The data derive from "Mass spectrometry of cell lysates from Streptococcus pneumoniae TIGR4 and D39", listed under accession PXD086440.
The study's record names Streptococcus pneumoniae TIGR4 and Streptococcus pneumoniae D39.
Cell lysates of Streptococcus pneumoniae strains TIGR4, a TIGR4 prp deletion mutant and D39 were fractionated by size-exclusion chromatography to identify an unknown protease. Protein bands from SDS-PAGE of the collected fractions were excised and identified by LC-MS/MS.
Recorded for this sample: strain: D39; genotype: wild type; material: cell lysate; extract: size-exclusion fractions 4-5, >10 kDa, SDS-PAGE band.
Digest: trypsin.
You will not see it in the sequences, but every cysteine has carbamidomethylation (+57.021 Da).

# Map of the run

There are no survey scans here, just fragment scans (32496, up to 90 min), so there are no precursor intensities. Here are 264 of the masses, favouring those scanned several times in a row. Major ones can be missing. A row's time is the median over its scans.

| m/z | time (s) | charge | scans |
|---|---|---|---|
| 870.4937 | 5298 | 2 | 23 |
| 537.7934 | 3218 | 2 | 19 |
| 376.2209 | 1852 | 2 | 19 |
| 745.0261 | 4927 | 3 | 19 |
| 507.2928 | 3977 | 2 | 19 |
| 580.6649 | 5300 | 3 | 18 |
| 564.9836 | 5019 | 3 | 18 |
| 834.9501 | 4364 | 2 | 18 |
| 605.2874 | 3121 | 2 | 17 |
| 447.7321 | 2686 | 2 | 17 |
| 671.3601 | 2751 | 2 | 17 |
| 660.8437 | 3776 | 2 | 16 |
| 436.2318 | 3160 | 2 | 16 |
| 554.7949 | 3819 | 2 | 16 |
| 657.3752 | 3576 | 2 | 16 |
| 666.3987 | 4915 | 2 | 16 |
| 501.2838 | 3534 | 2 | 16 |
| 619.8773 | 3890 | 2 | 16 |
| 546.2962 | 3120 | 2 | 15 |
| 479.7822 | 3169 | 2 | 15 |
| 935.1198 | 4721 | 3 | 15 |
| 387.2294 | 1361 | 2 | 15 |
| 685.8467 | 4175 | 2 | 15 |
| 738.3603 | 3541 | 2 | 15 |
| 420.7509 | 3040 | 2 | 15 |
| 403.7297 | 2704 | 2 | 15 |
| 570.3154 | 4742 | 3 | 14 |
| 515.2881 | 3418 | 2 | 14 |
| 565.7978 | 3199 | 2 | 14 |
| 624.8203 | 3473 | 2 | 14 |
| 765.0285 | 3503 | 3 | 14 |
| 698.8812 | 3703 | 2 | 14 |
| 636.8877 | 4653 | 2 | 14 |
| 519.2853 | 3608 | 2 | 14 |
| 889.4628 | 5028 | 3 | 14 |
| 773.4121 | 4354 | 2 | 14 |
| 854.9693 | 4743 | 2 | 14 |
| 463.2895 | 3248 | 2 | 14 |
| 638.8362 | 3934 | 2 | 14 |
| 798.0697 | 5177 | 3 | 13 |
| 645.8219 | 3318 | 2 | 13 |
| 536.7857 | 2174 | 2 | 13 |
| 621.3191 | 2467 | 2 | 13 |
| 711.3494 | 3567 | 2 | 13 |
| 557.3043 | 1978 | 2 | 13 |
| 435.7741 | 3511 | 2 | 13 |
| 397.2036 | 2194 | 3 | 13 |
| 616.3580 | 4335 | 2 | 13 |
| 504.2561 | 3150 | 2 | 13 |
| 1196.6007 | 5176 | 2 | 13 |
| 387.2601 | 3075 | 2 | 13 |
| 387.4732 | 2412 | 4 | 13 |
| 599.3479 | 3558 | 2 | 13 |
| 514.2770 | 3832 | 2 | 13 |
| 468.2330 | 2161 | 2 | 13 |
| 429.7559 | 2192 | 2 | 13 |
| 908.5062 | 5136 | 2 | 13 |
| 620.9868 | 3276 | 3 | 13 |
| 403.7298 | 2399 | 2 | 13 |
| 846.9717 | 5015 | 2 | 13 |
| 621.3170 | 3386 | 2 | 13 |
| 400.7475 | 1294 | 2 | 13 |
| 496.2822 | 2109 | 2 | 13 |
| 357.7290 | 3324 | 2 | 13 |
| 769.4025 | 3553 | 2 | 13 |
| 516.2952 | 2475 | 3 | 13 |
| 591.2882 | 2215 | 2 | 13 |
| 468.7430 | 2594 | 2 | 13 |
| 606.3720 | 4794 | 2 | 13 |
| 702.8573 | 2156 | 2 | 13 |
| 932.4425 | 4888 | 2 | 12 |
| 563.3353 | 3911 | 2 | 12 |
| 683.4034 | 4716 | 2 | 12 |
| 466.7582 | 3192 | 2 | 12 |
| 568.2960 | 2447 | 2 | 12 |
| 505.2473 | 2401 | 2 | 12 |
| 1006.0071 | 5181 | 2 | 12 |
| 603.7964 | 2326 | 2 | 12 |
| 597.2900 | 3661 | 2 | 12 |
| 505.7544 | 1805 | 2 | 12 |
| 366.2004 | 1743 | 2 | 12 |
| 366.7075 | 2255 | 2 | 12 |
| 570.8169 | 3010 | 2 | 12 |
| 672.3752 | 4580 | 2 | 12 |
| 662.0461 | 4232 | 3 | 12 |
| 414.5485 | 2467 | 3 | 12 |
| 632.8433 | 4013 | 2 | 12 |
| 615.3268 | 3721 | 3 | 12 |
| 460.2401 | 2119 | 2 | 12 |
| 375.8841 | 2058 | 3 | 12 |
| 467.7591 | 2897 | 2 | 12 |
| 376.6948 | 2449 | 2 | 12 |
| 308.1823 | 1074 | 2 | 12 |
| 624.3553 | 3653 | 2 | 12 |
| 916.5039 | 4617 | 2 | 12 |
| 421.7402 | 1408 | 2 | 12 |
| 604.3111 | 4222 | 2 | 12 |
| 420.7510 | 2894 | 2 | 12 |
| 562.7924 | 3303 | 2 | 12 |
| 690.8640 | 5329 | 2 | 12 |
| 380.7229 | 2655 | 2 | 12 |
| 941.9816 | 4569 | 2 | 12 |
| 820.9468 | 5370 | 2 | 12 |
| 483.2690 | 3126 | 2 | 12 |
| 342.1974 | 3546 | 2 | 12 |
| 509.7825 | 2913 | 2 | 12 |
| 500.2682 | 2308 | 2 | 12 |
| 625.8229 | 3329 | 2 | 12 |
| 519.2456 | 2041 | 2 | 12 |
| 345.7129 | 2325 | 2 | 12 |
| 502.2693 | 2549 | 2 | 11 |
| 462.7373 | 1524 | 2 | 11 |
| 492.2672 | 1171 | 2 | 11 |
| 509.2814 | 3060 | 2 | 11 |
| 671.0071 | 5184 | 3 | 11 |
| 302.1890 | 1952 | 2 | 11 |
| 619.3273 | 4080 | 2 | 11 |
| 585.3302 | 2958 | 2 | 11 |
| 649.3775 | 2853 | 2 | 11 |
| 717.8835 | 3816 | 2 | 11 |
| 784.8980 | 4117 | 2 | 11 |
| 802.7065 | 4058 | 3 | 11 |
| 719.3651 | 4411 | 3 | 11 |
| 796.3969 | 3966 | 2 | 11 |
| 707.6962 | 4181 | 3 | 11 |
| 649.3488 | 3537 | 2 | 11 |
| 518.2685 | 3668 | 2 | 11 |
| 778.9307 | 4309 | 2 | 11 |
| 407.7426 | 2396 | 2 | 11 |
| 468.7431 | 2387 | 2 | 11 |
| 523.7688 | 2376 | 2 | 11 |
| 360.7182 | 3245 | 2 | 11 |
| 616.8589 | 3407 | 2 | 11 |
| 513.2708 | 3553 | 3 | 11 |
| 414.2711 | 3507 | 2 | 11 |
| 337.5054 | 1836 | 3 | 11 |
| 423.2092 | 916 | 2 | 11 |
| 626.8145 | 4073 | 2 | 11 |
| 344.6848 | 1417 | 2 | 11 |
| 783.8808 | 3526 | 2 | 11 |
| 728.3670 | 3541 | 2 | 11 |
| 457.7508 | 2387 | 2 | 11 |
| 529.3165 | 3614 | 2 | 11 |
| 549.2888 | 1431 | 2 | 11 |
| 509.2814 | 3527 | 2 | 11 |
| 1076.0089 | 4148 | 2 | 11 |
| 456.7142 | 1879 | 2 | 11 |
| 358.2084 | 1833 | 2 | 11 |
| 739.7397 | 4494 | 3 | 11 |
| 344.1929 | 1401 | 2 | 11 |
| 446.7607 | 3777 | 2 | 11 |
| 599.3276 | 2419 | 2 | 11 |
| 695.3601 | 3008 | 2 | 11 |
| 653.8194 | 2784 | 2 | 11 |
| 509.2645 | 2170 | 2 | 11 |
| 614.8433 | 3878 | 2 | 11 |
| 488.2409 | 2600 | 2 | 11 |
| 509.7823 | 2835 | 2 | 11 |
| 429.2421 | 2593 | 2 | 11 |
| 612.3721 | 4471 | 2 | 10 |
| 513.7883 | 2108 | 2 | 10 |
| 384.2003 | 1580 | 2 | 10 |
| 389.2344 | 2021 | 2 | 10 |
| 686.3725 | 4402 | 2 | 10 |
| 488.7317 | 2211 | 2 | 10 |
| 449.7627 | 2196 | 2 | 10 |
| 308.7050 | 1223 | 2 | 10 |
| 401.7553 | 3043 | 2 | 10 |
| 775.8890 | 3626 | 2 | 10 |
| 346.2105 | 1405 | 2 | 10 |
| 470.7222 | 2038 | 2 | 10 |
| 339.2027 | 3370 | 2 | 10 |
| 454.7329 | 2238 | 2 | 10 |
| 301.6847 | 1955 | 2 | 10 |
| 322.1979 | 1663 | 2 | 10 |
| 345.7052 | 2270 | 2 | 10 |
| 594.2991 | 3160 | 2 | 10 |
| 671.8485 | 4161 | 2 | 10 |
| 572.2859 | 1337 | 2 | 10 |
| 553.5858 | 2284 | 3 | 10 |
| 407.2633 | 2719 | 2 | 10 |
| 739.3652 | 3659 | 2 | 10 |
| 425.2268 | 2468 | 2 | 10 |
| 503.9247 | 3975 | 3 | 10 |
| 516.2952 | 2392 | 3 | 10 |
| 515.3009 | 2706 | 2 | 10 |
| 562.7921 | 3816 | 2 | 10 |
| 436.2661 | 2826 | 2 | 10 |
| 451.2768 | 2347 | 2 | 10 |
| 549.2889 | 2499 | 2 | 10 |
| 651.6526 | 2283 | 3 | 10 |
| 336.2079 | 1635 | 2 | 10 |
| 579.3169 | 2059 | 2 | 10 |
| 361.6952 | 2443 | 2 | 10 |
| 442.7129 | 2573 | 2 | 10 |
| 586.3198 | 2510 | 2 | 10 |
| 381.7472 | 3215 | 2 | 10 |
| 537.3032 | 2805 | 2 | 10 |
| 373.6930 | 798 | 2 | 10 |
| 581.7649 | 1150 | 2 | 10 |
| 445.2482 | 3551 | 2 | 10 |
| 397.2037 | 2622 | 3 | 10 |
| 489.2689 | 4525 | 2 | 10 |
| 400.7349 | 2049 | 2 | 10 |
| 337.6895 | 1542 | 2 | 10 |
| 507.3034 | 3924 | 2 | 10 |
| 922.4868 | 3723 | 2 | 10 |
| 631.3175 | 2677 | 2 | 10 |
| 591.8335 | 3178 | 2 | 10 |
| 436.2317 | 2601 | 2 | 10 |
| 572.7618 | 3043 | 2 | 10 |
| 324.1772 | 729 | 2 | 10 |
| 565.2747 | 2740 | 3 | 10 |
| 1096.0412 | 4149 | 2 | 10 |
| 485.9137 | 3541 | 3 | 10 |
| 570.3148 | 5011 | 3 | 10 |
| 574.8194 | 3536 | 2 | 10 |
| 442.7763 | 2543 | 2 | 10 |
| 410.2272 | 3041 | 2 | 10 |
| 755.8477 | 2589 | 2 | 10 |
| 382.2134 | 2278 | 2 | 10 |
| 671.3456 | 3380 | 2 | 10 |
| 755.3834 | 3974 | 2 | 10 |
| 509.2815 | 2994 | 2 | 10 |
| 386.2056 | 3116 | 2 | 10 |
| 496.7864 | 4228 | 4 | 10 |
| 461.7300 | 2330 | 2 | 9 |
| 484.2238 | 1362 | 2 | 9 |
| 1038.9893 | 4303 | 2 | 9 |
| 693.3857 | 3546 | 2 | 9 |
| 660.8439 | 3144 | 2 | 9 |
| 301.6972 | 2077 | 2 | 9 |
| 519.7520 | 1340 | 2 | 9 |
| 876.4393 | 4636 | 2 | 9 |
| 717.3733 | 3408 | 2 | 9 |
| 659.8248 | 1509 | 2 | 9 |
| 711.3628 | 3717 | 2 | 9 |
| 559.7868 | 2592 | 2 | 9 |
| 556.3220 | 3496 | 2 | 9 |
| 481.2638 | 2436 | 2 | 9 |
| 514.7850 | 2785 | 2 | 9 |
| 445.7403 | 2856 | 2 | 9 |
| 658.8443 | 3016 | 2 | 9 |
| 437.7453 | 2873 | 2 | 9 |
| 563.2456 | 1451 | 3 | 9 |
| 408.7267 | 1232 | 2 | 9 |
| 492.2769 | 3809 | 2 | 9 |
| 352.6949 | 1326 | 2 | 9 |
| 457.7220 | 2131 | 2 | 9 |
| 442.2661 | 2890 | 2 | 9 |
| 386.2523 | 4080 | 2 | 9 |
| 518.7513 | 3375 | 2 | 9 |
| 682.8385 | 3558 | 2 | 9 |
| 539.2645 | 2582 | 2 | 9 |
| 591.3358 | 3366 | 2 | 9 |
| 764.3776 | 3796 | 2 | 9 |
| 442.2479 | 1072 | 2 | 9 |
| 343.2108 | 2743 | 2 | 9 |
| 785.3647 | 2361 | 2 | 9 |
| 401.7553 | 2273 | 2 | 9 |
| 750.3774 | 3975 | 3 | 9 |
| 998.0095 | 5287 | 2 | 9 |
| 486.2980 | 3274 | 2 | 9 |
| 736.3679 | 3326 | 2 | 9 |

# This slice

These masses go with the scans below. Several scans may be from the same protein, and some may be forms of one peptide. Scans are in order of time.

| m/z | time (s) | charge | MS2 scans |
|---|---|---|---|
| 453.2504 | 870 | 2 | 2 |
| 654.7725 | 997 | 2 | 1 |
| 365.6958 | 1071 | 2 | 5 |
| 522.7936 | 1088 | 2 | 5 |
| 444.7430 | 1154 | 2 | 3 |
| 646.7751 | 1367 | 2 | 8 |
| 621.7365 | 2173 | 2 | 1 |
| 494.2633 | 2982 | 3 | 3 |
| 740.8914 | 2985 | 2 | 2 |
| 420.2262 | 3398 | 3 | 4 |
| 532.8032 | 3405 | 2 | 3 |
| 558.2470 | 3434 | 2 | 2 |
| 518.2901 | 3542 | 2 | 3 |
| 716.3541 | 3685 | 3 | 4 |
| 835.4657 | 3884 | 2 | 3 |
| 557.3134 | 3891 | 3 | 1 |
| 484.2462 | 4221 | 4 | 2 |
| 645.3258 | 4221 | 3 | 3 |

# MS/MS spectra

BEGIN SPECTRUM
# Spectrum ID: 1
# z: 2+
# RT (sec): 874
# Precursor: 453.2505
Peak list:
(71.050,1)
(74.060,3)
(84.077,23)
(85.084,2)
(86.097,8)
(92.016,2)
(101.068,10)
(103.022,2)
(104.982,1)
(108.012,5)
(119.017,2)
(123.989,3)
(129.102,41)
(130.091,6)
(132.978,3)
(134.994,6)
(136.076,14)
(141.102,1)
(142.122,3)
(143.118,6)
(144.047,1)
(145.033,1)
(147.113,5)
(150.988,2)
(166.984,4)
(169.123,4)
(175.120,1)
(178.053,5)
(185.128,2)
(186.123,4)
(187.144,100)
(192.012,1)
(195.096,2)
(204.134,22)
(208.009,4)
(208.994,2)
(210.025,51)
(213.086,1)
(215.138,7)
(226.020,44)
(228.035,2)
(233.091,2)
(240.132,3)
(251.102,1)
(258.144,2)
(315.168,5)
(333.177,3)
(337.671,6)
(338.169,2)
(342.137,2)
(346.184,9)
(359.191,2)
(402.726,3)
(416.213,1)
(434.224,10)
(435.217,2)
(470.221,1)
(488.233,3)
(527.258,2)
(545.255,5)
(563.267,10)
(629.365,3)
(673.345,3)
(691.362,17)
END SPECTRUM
Assignment: TIKETEGK
Assignment confidence: secure
Not ruled out: n/a
Protein: Chaperone protein DnaK (dnaK, P95829)
Explained peaks: a_1 at 74.060 | immonium L/I at 86.097 | y_1-H2O at 129.102 | y_1 at 147.113 | y_2-H2O at 186.123 | a_2 at 187.144 | y_2 at 204.134 | b_2 at 215.138 | internal KE at 258.144 | y_3-H2O at 315.168 | y_3 at 333.177 | y_6-NH3²⁺ at 337.671 | y_6²⁺ at 346.184 | internal KET at 359.191 | y_7²⁺ at 402.726 | y_4-H2O at 416.213 | y_4 at 434.224 | internal KETE at 488.233 | y_5-H2O at 545.255 | y_5 at 563.267 | y_6-H2O at 673.345 | y_6 at 691.362

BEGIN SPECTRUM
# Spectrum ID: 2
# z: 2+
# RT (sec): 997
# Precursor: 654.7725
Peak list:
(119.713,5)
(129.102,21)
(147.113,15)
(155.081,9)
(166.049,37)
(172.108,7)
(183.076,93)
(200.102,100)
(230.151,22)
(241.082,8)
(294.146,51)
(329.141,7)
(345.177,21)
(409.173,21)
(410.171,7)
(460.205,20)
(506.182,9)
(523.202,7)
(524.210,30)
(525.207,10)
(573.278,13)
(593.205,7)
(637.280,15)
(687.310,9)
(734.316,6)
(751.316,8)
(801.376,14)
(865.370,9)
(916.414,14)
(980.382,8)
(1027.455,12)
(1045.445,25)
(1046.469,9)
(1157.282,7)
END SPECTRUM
Assignment: AQEDNNLDDM(+15.99)K
Assignment confidence: secure
Not ruled out: n/a
Protein: Chaperone protein DnaK (dnaK, P95829)
Explained peaks: y_1-H2O at 129.102 | y_1 at 147.113 | a_2 at 172.108 | b_2-NH3 at 183.076 | b_2 at 200.102 | y_2-CH4SO at 230.151 | y_2 at 294.146 | b_3 at 329.141 | y_3-CH4SO at 345.177 | y_3 at 409.173 | y_4-CH4SO at 460.205 | y_4-H2O at 506.182 | y_4 at 524.210 | y_5 at 637.280 | y_6-NH3 at 734.316 | y_6 at 751.316 | y_7 at 865.370 | y_8 at 980.382

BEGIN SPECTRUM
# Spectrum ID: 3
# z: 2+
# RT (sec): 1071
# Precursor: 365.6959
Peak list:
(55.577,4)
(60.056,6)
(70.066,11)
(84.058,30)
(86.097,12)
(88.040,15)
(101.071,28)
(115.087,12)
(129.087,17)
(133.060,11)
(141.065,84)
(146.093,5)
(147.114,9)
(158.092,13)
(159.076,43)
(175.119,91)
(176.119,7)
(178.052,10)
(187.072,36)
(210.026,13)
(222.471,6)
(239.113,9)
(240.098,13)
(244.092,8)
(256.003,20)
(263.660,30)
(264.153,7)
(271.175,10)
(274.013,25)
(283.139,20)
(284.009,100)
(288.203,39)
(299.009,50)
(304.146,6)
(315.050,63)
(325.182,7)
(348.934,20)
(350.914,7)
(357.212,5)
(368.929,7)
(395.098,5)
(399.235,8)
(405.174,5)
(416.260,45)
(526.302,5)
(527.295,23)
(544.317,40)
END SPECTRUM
Assignment: no reliable match

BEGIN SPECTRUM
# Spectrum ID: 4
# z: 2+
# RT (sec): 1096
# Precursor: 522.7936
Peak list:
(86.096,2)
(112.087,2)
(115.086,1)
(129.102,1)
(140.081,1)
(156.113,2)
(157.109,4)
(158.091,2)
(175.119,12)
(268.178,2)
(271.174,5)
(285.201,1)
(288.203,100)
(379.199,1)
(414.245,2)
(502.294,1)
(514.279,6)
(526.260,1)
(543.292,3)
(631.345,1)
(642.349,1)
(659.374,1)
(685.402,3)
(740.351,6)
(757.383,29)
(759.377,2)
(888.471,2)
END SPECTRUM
Assignment: RKEEVDLR
Assignment confidence: secure
Not ruled out: n/a
Protein: Chaperone protein DnaK (dnaK, P95829)
Explained peaks: immonium L/I at 86.096 | immonium R-NH3 at 112.087 | y_1-H2O at 157.109 | y_1-NH3 at 158.091 | y_1 at 175.119 | b_2-NH3 at 268.178 | y_2-NH3 at 271.174 | b_2 at 285.201 | y_2 at 288.203 | b_6²⁺ at 379.199 | b_3 at 414.245 | y_4 at 502.294 | precursor-NH3²⁺ at 514.279 | b_4-NH3 at 526.260 | b_4 at 543.292 | y_5 at 631.345 | b_5 at 642.349 | b_6-NH3 at 740.351 | b_6 at 757.383 | y_7 at 888.471

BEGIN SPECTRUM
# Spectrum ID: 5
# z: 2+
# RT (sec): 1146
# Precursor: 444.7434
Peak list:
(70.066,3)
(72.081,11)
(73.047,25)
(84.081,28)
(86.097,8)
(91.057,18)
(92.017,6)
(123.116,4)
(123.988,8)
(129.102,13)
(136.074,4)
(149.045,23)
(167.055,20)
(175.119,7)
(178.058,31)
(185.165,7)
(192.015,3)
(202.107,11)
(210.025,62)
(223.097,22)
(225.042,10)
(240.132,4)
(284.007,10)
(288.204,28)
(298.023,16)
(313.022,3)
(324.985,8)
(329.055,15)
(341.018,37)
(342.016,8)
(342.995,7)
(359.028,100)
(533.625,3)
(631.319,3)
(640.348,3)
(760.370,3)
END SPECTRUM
Assignment: KEEVDLR
Assignment confidence: probable
Not ruled out: n/a
Protein: Chaperone protein DnaK (dnaK, P95829)
Explained peaks: immonium V at 72.081 | immonium K-NH3 at 84.081 | immonium L/I at 86.097 | y_1 at 175.119 | b_2-H2O at 240.132 | y_2 at 288.204 | y_6 at 760.370

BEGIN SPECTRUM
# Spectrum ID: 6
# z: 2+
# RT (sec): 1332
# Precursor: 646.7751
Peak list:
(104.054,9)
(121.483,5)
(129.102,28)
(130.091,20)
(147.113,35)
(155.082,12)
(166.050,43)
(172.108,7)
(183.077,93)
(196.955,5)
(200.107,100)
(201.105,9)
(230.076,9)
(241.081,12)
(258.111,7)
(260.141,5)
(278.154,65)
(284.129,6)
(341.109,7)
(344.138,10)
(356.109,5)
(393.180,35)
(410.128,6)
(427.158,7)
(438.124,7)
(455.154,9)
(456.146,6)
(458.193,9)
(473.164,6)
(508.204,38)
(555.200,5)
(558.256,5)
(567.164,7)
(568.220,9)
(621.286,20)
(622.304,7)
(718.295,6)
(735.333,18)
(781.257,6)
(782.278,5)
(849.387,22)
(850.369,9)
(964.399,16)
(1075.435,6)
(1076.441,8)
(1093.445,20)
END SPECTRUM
Relative to scan 2, the neutral mass is about 15.99 Da lighter. Recurring here: scan 2's b_2 and y_1. Shifted by that mass: that scan's y_2 to 278.154, y_3 to 393.180, y_4 to 508.204, y_5 to 621.286, y_6 to 735.333.
Assignment: AQEDNNLDDMK
Assignment confidence: secure
Not ruled out: n/a
Protein: Chaperone protein DnaK (dnaK, P95829)
Explained peaks: immonium M at 104.054 | y_1-H2O at 129.102 | y_1 at 147.113 | a_2 at 172.108 | b_2-NH3 at 183.077 | b_2 at 200.107 | internal DN at 230.076 | internal QE at 258.111 | y_2-H2O at 260.141 | y_2 at 278.154 | y_3 at 393.180 | internal EDNN at 473.164 | y_4 at 508.204 | y_5 at 621.286 | y_6-NH3 at 718.295 | y_6 at 735.333 | y_7 at 849.387 | y_8 at 964.399 | y_9-H2O at 1075.435 | y_9-NH3 at 1076.441 | y_9 at 1093.445

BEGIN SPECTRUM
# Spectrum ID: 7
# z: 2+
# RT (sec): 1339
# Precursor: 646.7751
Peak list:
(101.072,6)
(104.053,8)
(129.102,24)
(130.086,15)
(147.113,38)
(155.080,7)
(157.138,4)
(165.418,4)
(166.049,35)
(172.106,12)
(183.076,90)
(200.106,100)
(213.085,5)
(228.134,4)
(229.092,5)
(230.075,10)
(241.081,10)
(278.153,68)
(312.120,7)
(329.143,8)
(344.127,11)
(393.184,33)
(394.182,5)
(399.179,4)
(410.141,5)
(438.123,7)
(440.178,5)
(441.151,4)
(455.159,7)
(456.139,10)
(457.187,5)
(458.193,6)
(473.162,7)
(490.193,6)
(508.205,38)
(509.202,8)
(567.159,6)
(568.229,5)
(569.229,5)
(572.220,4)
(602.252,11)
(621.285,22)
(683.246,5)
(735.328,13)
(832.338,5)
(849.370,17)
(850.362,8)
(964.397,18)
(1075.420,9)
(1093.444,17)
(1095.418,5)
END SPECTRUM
Same precursor as scan 6 and at about the same time. Recurring here: that scan's y_2, y_3, y_4, y_5, y_6, y_7, y_8 and y_9.
Assignment: AQEDNNLDDMK
Assignment confidence: secure
Not ruled out: n/a
Protein: Chaperone protein DnaK (dnaK, P95829)
Explained peaks: immonium Q at 101.072 | immonium M at 104.053 | y_1-H2O at 129.102 | y_1-NH3 at 130.086 | y_1 at 147.113 | a_2 at 172.106 | b_2-NH3 at 183.076 | b_2 at 200.106 | internal NL at 228.134 | internal NN at 229.092 | internal DN at 230.075 | y_2 at 278.153 | b_3-NH3 at 312.120 | b_3 at 329.143 | y_3 at 393.184 | internal EDNN at 473.162 | y_4-H2O at 490.193 | y_4 at 508.205 | y_10-H2O²⁺ at 602.252 | y_5 at 621.285 | y_6 at 735.328 | y_7-NH3 at 832.338 | y_7 at 849.370 | y_8 at 964.397 | y_9-H2O at 1075.420 | y_9 at 1093.444

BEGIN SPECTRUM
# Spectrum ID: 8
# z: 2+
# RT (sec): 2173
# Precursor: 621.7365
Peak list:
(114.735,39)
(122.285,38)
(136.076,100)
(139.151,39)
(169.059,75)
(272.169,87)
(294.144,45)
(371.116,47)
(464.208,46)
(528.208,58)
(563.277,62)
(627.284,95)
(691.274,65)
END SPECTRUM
Assignment: EGDSYYSM(+15.99)M(+15.99)K
Assignment confidence: probable
Not ruled out: n/a
Protein: Manganese ABC transporter substrate-binding lipoprotein PsaA (psaA, P0A4G2)
Explained peaks: immonium Y at 136.076 | b_2-H2O at 169.059 | y_2 at 294.144 | b_4-H2O at 371.116 | y_4 at 528.208 | y_5-CH4SO at 627.284 | y_5 at 691.274

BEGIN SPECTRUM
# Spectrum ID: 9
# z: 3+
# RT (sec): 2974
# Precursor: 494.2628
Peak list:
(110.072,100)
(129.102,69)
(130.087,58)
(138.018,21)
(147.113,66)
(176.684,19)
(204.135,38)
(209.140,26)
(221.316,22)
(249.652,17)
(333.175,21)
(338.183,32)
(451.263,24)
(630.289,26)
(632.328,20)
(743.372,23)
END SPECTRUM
Assignment: SIHIAAQQGEIADK
Assignment confidence: probable
Not ruled out: n/a
Protein: Purine nucleoside phosphorylase DeoD-type (deoD, Q04L76)
Explained peaks: immonium H at 110.072 | y_1-H2O at 129.102 | y_1-NH3 at 130.087 | y_1 at 147.113 | y_3 at 333.175 | b_3 at 338.183 | b_4 at 451.263 | y_6 at 632.328 | y_7-NH3 at 743.372

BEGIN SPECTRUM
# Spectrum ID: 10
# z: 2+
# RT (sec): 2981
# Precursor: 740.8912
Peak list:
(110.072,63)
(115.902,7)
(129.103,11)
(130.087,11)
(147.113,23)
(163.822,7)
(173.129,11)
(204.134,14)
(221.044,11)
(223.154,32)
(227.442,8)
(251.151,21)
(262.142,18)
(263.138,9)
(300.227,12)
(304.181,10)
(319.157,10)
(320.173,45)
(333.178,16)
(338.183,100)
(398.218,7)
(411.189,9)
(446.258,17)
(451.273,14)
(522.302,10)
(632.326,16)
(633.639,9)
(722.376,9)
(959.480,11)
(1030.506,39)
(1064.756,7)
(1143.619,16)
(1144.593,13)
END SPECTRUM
Same neutral mass as scan 9, at another charge and at about the same time. Recurring here: scan 9's b_3, b_4, y_1, y_3 and y_6.
Assignment: SIHIAAQQGEIADK
Assignment confidence: secure
Not ruled out: n/a
Protein: Purine nucleoside phosphorylase DeoD-type (deoD, Q04L76)
Explained peaks: immonium H at 110.072 | y_1-H2O at 129.103 | y_1-NH3 at 130.087 | y_1 at 147.113 | a_2 at 173.129 | internal IH-CO at 223.154 | internal IH at 251.151 | y_2 at 262.142 | b_3-H2O at 320.173 | y_3 at 333.178 | b_3 at 338.183 | y_4 at 446.258 | b_4 at 451.273 | b_5 at 522.302 | y_6 at 632.326 | y_9 at 959.480 | y_10 at 1030.506 | y_11 at 1143.619

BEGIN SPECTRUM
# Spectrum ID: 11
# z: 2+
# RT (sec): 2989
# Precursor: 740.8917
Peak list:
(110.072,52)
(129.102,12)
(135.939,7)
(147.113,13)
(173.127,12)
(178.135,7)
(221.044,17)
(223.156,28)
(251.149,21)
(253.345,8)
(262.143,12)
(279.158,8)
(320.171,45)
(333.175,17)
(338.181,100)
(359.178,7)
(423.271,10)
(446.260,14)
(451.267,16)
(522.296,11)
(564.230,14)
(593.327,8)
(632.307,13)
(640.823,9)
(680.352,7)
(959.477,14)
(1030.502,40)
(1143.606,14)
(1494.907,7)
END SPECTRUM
Same precursor as scan 10 and at about the same time. The peaks in common include that scan's b_5, y_1, y_2, y_3, y_4, y_9, y_10 and y_11.
Assignment: SIHIAAQQGEIADK
Assignment confidence: secure
Not ruled out: n/a
Protein: Purine nucleoside phosphorylase DeoD-type (deoD, Q04L76)
Explained peaks: immonium H at 110.072 | y_1-H2O at 129.102 | y_1 at 147.113 | a_2 at 173.127 | internal IH-CO at 223.156 | internal IH at 251.149 | y_2 at 262.143 | b_3-H2O at 320.171 | y_3 at 333.175 | b_3 at 338.181 | a_4 at 423.271 | y_4 at 446.260 | b_4 at 451.267 | b_5 at 522.296 | y_12²⁺ at 640.823 | y_9 at 959.477 | y_10 at 1030.502 | y_11 at 1143.606

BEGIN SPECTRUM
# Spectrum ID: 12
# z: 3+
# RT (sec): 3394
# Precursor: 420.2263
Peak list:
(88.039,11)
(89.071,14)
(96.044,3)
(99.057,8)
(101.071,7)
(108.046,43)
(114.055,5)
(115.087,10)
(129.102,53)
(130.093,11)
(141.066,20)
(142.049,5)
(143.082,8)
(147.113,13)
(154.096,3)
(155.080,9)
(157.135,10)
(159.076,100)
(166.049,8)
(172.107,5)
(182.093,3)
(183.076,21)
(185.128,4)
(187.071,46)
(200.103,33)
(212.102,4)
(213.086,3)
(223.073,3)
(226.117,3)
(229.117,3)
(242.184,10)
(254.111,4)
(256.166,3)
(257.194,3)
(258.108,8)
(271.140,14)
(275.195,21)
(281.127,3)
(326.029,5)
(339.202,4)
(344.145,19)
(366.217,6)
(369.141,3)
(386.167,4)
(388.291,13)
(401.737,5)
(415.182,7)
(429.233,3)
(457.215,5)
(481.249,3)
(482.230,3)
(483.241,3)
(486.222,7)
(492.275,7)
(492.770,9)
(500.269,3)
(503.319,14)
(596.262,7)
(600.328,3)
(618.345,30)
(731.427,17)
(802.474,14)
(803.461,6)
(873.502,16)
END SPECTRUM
Assignment: DAAQAALDDLKK
Assignment confidence: secure
Not ruled out: n/a
Protein: Chaperone protein DnaK (dnaK, P95829)
Explained peaks: a_1 at 88.039 | immonium Q at 101.071 | internal AA-CO at 115.087 | y_1-H2O at 129.102 | internal AA at 143.082 | y_1 at 147.113 | internal AL-CO at 157.135 | a_2 at 159.076 | internal AQ-CO at 172.107 | internal AL at 185.128 | b_2 at 187.071 | internal AQ at 200.103 | internal LD at 229.117 | internal LK at 242.184 | internal AAL at 256.166 | y_2-H2O at 257.194 | b_3 at 258.108 | internal AAQ at 271.140 | internal LDD at 344.145 | y_6²⁺ at 366.217 | b_4-NH3 at 369.141 | b_4 at 386.167 | y_3 at 388.291 | y_7²⁺ at 401.737 | internal ALDD at 415.182 | y_9-H2O²⁺ at 492.275 | y_9-NH3²⁺ at 492.770 | y_4 at 503.319 | y_5-H2O at 600.328 | y_5 at 618.345 | y_6 at 731.427 | y_7 at 802.474 | y_8 at 873.502

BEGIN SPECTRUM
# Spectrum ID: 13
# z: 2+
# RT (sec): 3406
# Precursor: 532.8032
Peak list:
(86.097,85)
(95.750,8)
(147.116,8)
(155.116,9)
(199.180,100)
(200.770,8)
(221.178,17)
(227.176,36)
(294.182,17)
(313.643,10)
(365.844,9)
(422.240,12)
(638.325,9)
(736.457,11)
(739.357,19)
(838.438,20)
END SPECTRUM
Assignment: LIVTSEGAFK
Assignment confidence: secure
Not ruled out: n/a
Protein: Manganese ABC transporter substrate-binding lipoprotein PsaA (psaA, P0A4G2)
Explained peaks: immonium L/I at 86.097 | y_1 at 147.116 | a_2 at 199.180 | b_2 at 227.176 | y_2 at 294.182 | y_4 at 422.240 | y_6 at 638.325 | y_7 at 739.357 | y_8 at 838.438

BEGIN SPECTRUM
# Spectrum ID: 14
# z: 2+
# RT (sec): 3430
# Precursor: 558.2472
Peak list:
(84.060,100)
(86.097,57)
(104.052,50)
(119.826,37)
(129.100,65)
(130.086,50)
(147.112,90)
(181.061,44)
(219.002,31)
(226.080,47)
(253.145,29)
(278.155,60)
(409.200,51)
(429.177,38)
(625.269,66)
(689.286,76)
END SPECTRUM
Assignment: QNTFTDMMK
Assignment confidence: probable
Not ruled out: n/a
Protein: Purine nucleoside phosphorylase DeoD-type (deoD, Q04L76)
Explained peaks: immonium M at 104.052 | y_1-NH3 at 130.086 | y_1 at 147.112 | b_2-NH3 at 226.080 | y_2 at 278.155 | y_3 at 409.200 | y_5 at 625.269 | b_6-H2O at 689.286

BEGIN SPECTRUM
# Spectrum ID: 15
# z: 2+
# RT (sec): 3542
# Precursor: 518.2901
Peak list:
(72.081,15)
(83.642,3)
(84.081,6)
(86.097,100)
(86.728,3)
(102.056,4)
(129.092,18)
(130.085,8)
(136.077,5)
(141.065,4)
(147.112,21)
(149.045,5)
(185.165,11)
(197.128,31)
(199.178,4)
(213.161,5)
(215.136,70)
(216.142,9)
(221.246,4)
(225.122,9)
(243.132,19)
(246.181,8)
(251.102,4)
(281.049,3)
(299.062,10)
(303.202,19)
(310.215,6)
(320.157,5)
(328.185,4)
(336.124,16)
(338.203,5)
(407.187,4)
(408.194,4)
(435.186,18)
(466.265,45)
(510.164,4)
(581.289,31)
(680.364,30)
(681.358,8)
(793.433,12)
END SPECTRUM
Assignment: ELIVDYGVK
Assignment confidence: secure
Not ruled out: n/a
Protein: Purine nucleoside phosphorylase DeoD-type (deoD, Q04L76)
Explained peaks: immonium V at 72.081 | immonium K-NH3 at 84.081 | immonium L/I at 86.097 | a_1 at 102.056 | y_1-NH3 at 130.085 | immonium Y at 136.077 | y_1 at 147.112 | a_2 at 215.136 | b_2-H2O at 225.122 | b_2 at 243.132 | y_2 at 246.181 | y_3 at 303.202 | internal YGV at 320.157 | internal IVD at 328.185 | b_3-H2O at 338.203 | internal VDYG at 435.186 | y_4 at 466.265 | y_5 at 581.289 | y_6 at 680.364 | y_7 at 793.433

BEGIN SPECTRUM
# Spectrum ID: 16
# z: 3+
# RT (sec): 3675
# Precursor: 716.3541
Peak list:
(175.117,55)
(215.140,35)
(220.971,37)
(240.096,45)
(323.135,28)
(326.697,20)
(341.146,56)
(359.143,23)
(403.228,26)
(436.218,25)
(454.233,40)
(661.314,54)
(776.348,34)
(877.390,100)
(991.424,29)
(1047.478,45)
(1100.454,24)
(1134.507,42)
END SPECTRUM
Assignment: EQTIVIQSNSGLTDEEIDR
Assignment confidence: probable
Not ruled out: n/a
Protein: Chaperone protein DnaK (dnaK, P95829)
Explained peaks: y_1 at 175.117 | b_2-H2O at 240.096 | b_3-H2O at 341.146 | y_3 at 403.228 | b_4-H2O at 454.233 | y_5 at 661.314 | y_6 at 776.348 | y_7 at 877.390 | y_9 at 1047.478 | y_10 at 1134.507

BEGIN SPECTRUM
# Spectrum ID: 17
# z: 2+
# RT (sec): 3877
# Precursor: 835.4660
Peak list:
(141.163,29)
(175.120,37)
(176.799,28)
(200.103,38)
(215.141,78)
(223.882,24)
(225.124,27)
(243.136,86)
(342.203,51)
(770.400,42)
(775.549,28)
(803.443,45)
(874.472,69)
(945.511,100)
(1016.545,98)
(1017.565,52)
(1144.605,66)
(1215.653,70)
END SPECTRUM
Assignment: ELVLAQAAATNSNIVR
Assignment confidence: secure
Not ruled out: n/a
Protein: Purine nucleoside phosphorylase DeoD-type (deoD, Q04L76)
Explained peaks: y_1 at 175.120 | internal AQ at 200.103 | a_2 at 215.141 | b_2-H2O at 225.124 | b_2 at 243.136 | b_3 at 342.203 | y_7 at 803.443 | y_8 at 874.472 | y_9 at 945.511 | y_10 at 1016.545 | y_11 at 1144.605 | y_12 at 1215.653

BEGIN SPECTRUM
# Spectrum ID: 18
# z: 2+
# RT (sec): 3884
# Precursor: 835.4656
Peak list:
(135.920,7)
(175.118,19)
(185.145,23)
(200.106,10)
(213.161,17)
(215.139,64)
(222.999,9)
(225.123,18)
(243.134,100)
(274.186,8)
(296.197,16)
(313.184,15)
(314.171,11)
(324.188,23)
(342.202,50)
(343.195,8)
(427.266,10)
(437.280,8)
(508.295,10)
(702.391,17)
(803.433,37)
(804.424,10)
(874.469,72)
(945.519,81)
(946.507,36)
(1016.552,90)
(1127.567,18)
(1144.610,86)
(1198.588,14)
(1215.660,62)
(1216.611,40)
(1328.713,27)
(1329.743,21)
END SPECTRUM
The same precursor as scan 17 and at about the same time. Shared peaks include scan 17's b_3, y_1, y_7, y_8, y_9, y_10, y_11 and y_12.
Assignment: ELVLAQAAATNSNIVR
Assignment confidence: secure
Not ruled out: n/a
Protein: Purine nucleoside phosphorylase DeoD-type (deoD, Q04L76)
Explained peaks: y_1 at 175.118 | internal LV at 213.161 | a_2 at 215.139 | b_2-H2O at 225.123 | b_2 at 243.134 | y_2 at 274.186 | internal LAQ at 313.184 | b_3-H2O at 324.188 | b_3 at 342.202 | b_4-H2O at 437.280 | y_6 at 702.391 | y_7 at 803.433 | y_8 at 874.469 | y_9 at 945.519 | y_10 at 1016.552 | y_11-NH3 at 1127.567 | y_11 at 1144.610 | y_12 at 1215.660 | y_13 at 1328.713

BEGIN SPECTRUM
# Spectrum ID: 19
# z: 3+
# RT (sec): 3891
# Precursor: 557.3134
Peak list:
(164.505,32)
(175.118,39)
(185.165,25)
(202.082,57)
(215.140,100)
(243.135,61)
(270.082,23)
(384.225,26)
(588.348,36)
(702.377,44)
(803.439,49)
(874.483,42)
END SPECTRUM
The same neutral mass as scan 17, at another charge and at about the same time. The peaks in common include scan 17's b_2, y_1, y_7 and y_8.
Assignment: ELVLAQAAATNSNIVR
Assignment confidence: probable
Not ruled out: n/a
Protein: Purine nucleoside phosphorylase DeoD-type (deoD, Q04L76)
Explained peaks: y_1 at 175.118 | internal NS at 202.082 | a_2 at 215.140 | b_2 at 243.135 | internal LAQA at 384.225 | y_5 at 588.348 | y_6 at 702.377 | y_7 at 803.439 | y_8 at 874.483

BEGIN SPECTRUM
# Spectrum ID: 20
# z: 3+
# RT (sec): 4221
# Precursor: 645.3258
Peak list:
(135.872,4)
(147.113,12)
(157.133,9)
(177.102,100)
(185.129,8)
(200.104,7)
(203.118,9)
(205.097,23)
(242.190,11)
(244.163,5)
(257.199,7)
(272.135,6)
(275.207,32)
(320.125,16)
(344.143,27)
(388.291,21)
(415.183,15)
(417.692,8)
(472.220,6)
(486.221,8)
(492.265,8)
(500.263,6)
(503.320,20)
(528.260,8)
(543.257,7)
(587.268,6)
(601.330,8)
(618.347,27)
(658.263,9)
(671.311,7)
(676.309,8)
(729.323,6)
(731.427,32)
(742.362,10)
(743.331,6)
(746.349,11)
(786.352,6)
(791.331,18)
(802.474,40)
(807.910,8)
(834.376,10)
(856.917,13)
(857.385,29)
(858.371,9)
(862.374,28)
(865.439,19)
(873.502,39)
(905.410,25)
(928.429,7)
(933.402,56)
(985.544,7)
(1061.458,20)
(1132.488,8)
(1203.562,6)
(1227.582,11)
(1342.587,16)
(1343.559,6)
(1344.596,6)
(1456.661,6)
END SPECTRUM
Against scan 12, this peptide measures about 675.30 Da heavier. The peaks in common include scan 12's y_1, y_3, y_4, y_5, y_6, y_7 and y_8. Shifted by that mass: scan 12's b_2 to 862.374 (b_8 here), b_3 to 933.402 (b_9 here), b_4 to 1061.458 (b_10 here).
Assignment: GFDAERDAAQAALDDLKK
Assignment confidence: secure
Not ruled out: n/a
Protein: Chaperone protein DnaK (dnaK, P95829)
Explained peaks: y_1 at 147.113 | internal AL-CO at 157.133 | a_2 at 177.102 | internal AL at 185.129 | internal AQ at 200.104 | b_2 at 205.097 | y_2-H2O at 257.199 | internal RD at 272.135 | y_2 at 275.207 | b_3 at 320.125 | internal LDD at 344.143 | y_3 at 388.291 | internal ALDD at 415.183 | y_4 at 503.320 | y_5-NH3 at 601.330 | y_5 at 618.347 | b_6 at 676.309 | y_6 at 731.427 | b_7 at 791.331 | y_7 at 802.474 | y_15²⁺ at 807.910 | a_8 at 834.376 | y_16-NH3²⁺ at 856.917 | b_8 at 862.374 | y_16²⁺ at 865.439 | y_8 at 873.502 | a_9 at 905.410 | b_9 at 933.402 | b_10 at 1061.458 | b_11 at 1132.488 | b_12 at 1203.562

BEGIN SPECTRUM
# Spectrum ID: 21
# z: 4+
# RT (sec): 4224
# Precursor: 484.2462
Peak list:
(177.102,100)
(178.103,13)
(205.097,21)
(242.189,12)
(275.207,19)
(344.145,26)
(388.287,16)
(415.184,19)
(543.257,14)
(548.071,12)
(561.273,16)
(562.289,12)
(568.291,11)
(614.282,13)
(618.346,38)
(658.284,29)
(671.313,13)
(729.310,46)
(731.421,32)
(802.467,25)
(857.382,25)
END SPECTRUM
The same neutral mass as scan 20, at another charge and at about the same time. Shared peaks include scan 20's b_2, y_2, y_3, y_5, y_6 and y_7.
Assignment: GFDAERDAAQAALDDLKK
Assignment confidence: probable
Not ruled out: n/a
Protein: Chaperone protein DnaK (dnaK, P95829)
Explained peaks: a_2 at 177.102 | a_2+i at 178.103 | b_2 at 205.097 | y_2 at 275.207 | internal LDD at 344.145 | y_3 at 388.287 | internal ALDD at 415.184 | y_5 at 618.346 | b_6-H2O at 658.284 | y_6 at 731.421 | y_7 at 802.467

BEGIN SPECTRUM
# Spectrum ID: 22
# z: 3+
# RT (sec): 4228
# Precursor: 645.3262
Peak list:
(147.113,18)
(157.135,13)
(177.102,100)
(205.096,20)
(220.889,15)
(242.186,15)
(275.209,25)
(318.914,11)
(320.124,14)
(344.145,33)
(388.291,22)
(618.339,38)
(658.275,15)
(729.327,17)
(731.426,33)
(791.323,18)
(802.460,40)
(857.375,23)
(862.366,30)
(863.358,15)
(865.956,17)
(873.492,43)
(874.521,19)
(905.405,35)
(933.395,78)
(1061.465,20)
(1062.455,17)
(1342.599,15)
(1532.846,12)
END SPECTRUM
The same neutral mass as scan 21, in a different charge state and at about the same time. Recurring here: that scan's b_2, y_2, y_3, y_5, y_6 and y_7.
Assignment: GFDAERDAAQAALDDLKK
Assignment confidence: secure
Not ruled out: n/a
Protein: Chaperone protein DnaK (dnaK, P95829)
Explained peaks: y_1 at 147.113 | a_2 at 177.102 | b_2 at 205.096 | internal LK at 242.186 | y_2 at 275.209 | b_3 at 320.124 | internal LDD at 344.145 | y_3 at 388.291 | y_5 at 618.339 | y_6 at 731.426 | b_7 at 791.323 | y_7 at 802.460 | b_8 at 862.366 | y_8 at 873.492 | a_9 at 905.405 | b_9 at 933.395 | b_10 at 1061.465

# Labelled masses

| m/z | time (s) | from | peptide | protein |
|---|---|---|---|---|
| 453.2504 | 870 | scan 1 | TIKETEGK | dnaK |
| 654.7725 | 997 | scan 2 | AQEDNNLDDM(+15.99)K | dnaK |
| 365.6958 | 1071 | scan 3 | not assigned | - |
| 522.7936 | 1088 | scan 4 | RKEEVDLR | dnaK |
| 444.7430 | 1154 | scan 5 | KEEVDLR | dnaK |
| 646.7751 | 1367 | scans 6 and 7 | AQEDNNLDDMK | dnaK |
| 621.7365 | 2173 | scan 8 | EGDSYYSM(+15.99)M(+15.99)K | psaA |
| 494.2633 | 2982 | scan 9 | SIHIAAQQGEIADK | deoD |
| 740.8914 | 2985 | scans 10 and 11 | SIHIAAQQGEIADK | deoD |
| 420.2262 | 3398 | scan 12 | DAAQAALDDLKK | dnaK |
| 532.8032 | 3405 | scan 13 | LIVTSEGAFK | psaA |
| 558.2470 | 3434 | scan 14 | QNTFTDMMK | deoD |
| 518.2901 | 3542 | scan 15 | ELIVDYGVK | deoD |
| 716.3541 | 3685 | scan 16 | EQTIVIQSNSGLTDEEIDR | dnaK |
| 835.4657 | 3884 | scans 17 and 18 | ELVLAQAAATNSNIVR | deoD |
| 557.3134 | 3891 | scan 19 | ELVLAQAAATNSNIVR | deoD |
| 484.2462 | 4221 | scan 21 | GFDAERDAAQAALDDLKK | dnaK |
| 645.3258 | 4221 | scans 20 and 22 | GFDAERDAAQAALDDLKK | dnaK |

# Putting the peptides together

- Scans 1, 2, 4, 5, 6, 7, 12, 16, 20, 21 and 22: 7 peptides of Chaperone protein DnaK (dnaK, P95829). These scans cover residues 466-484, 499-506 and 519-555 of its 607 residues.
- Scans 8 and 13: 2 peptides of Manganese ABC transporter substrate-binding lipoprotein PsaA (psaA, P0A4G2). These scans cover residues 200-209 and 288-297 of its 309 residues.
- Scans 9, 10, 11, 14, 15, 17, 18 and 19: 4 peptides of Purine nucleoside phosphorylase DeoD-type (deoD, Q04L76). These scans cover residues 2-15, 75-83, 102-117 and 219-227 of its 236 residues.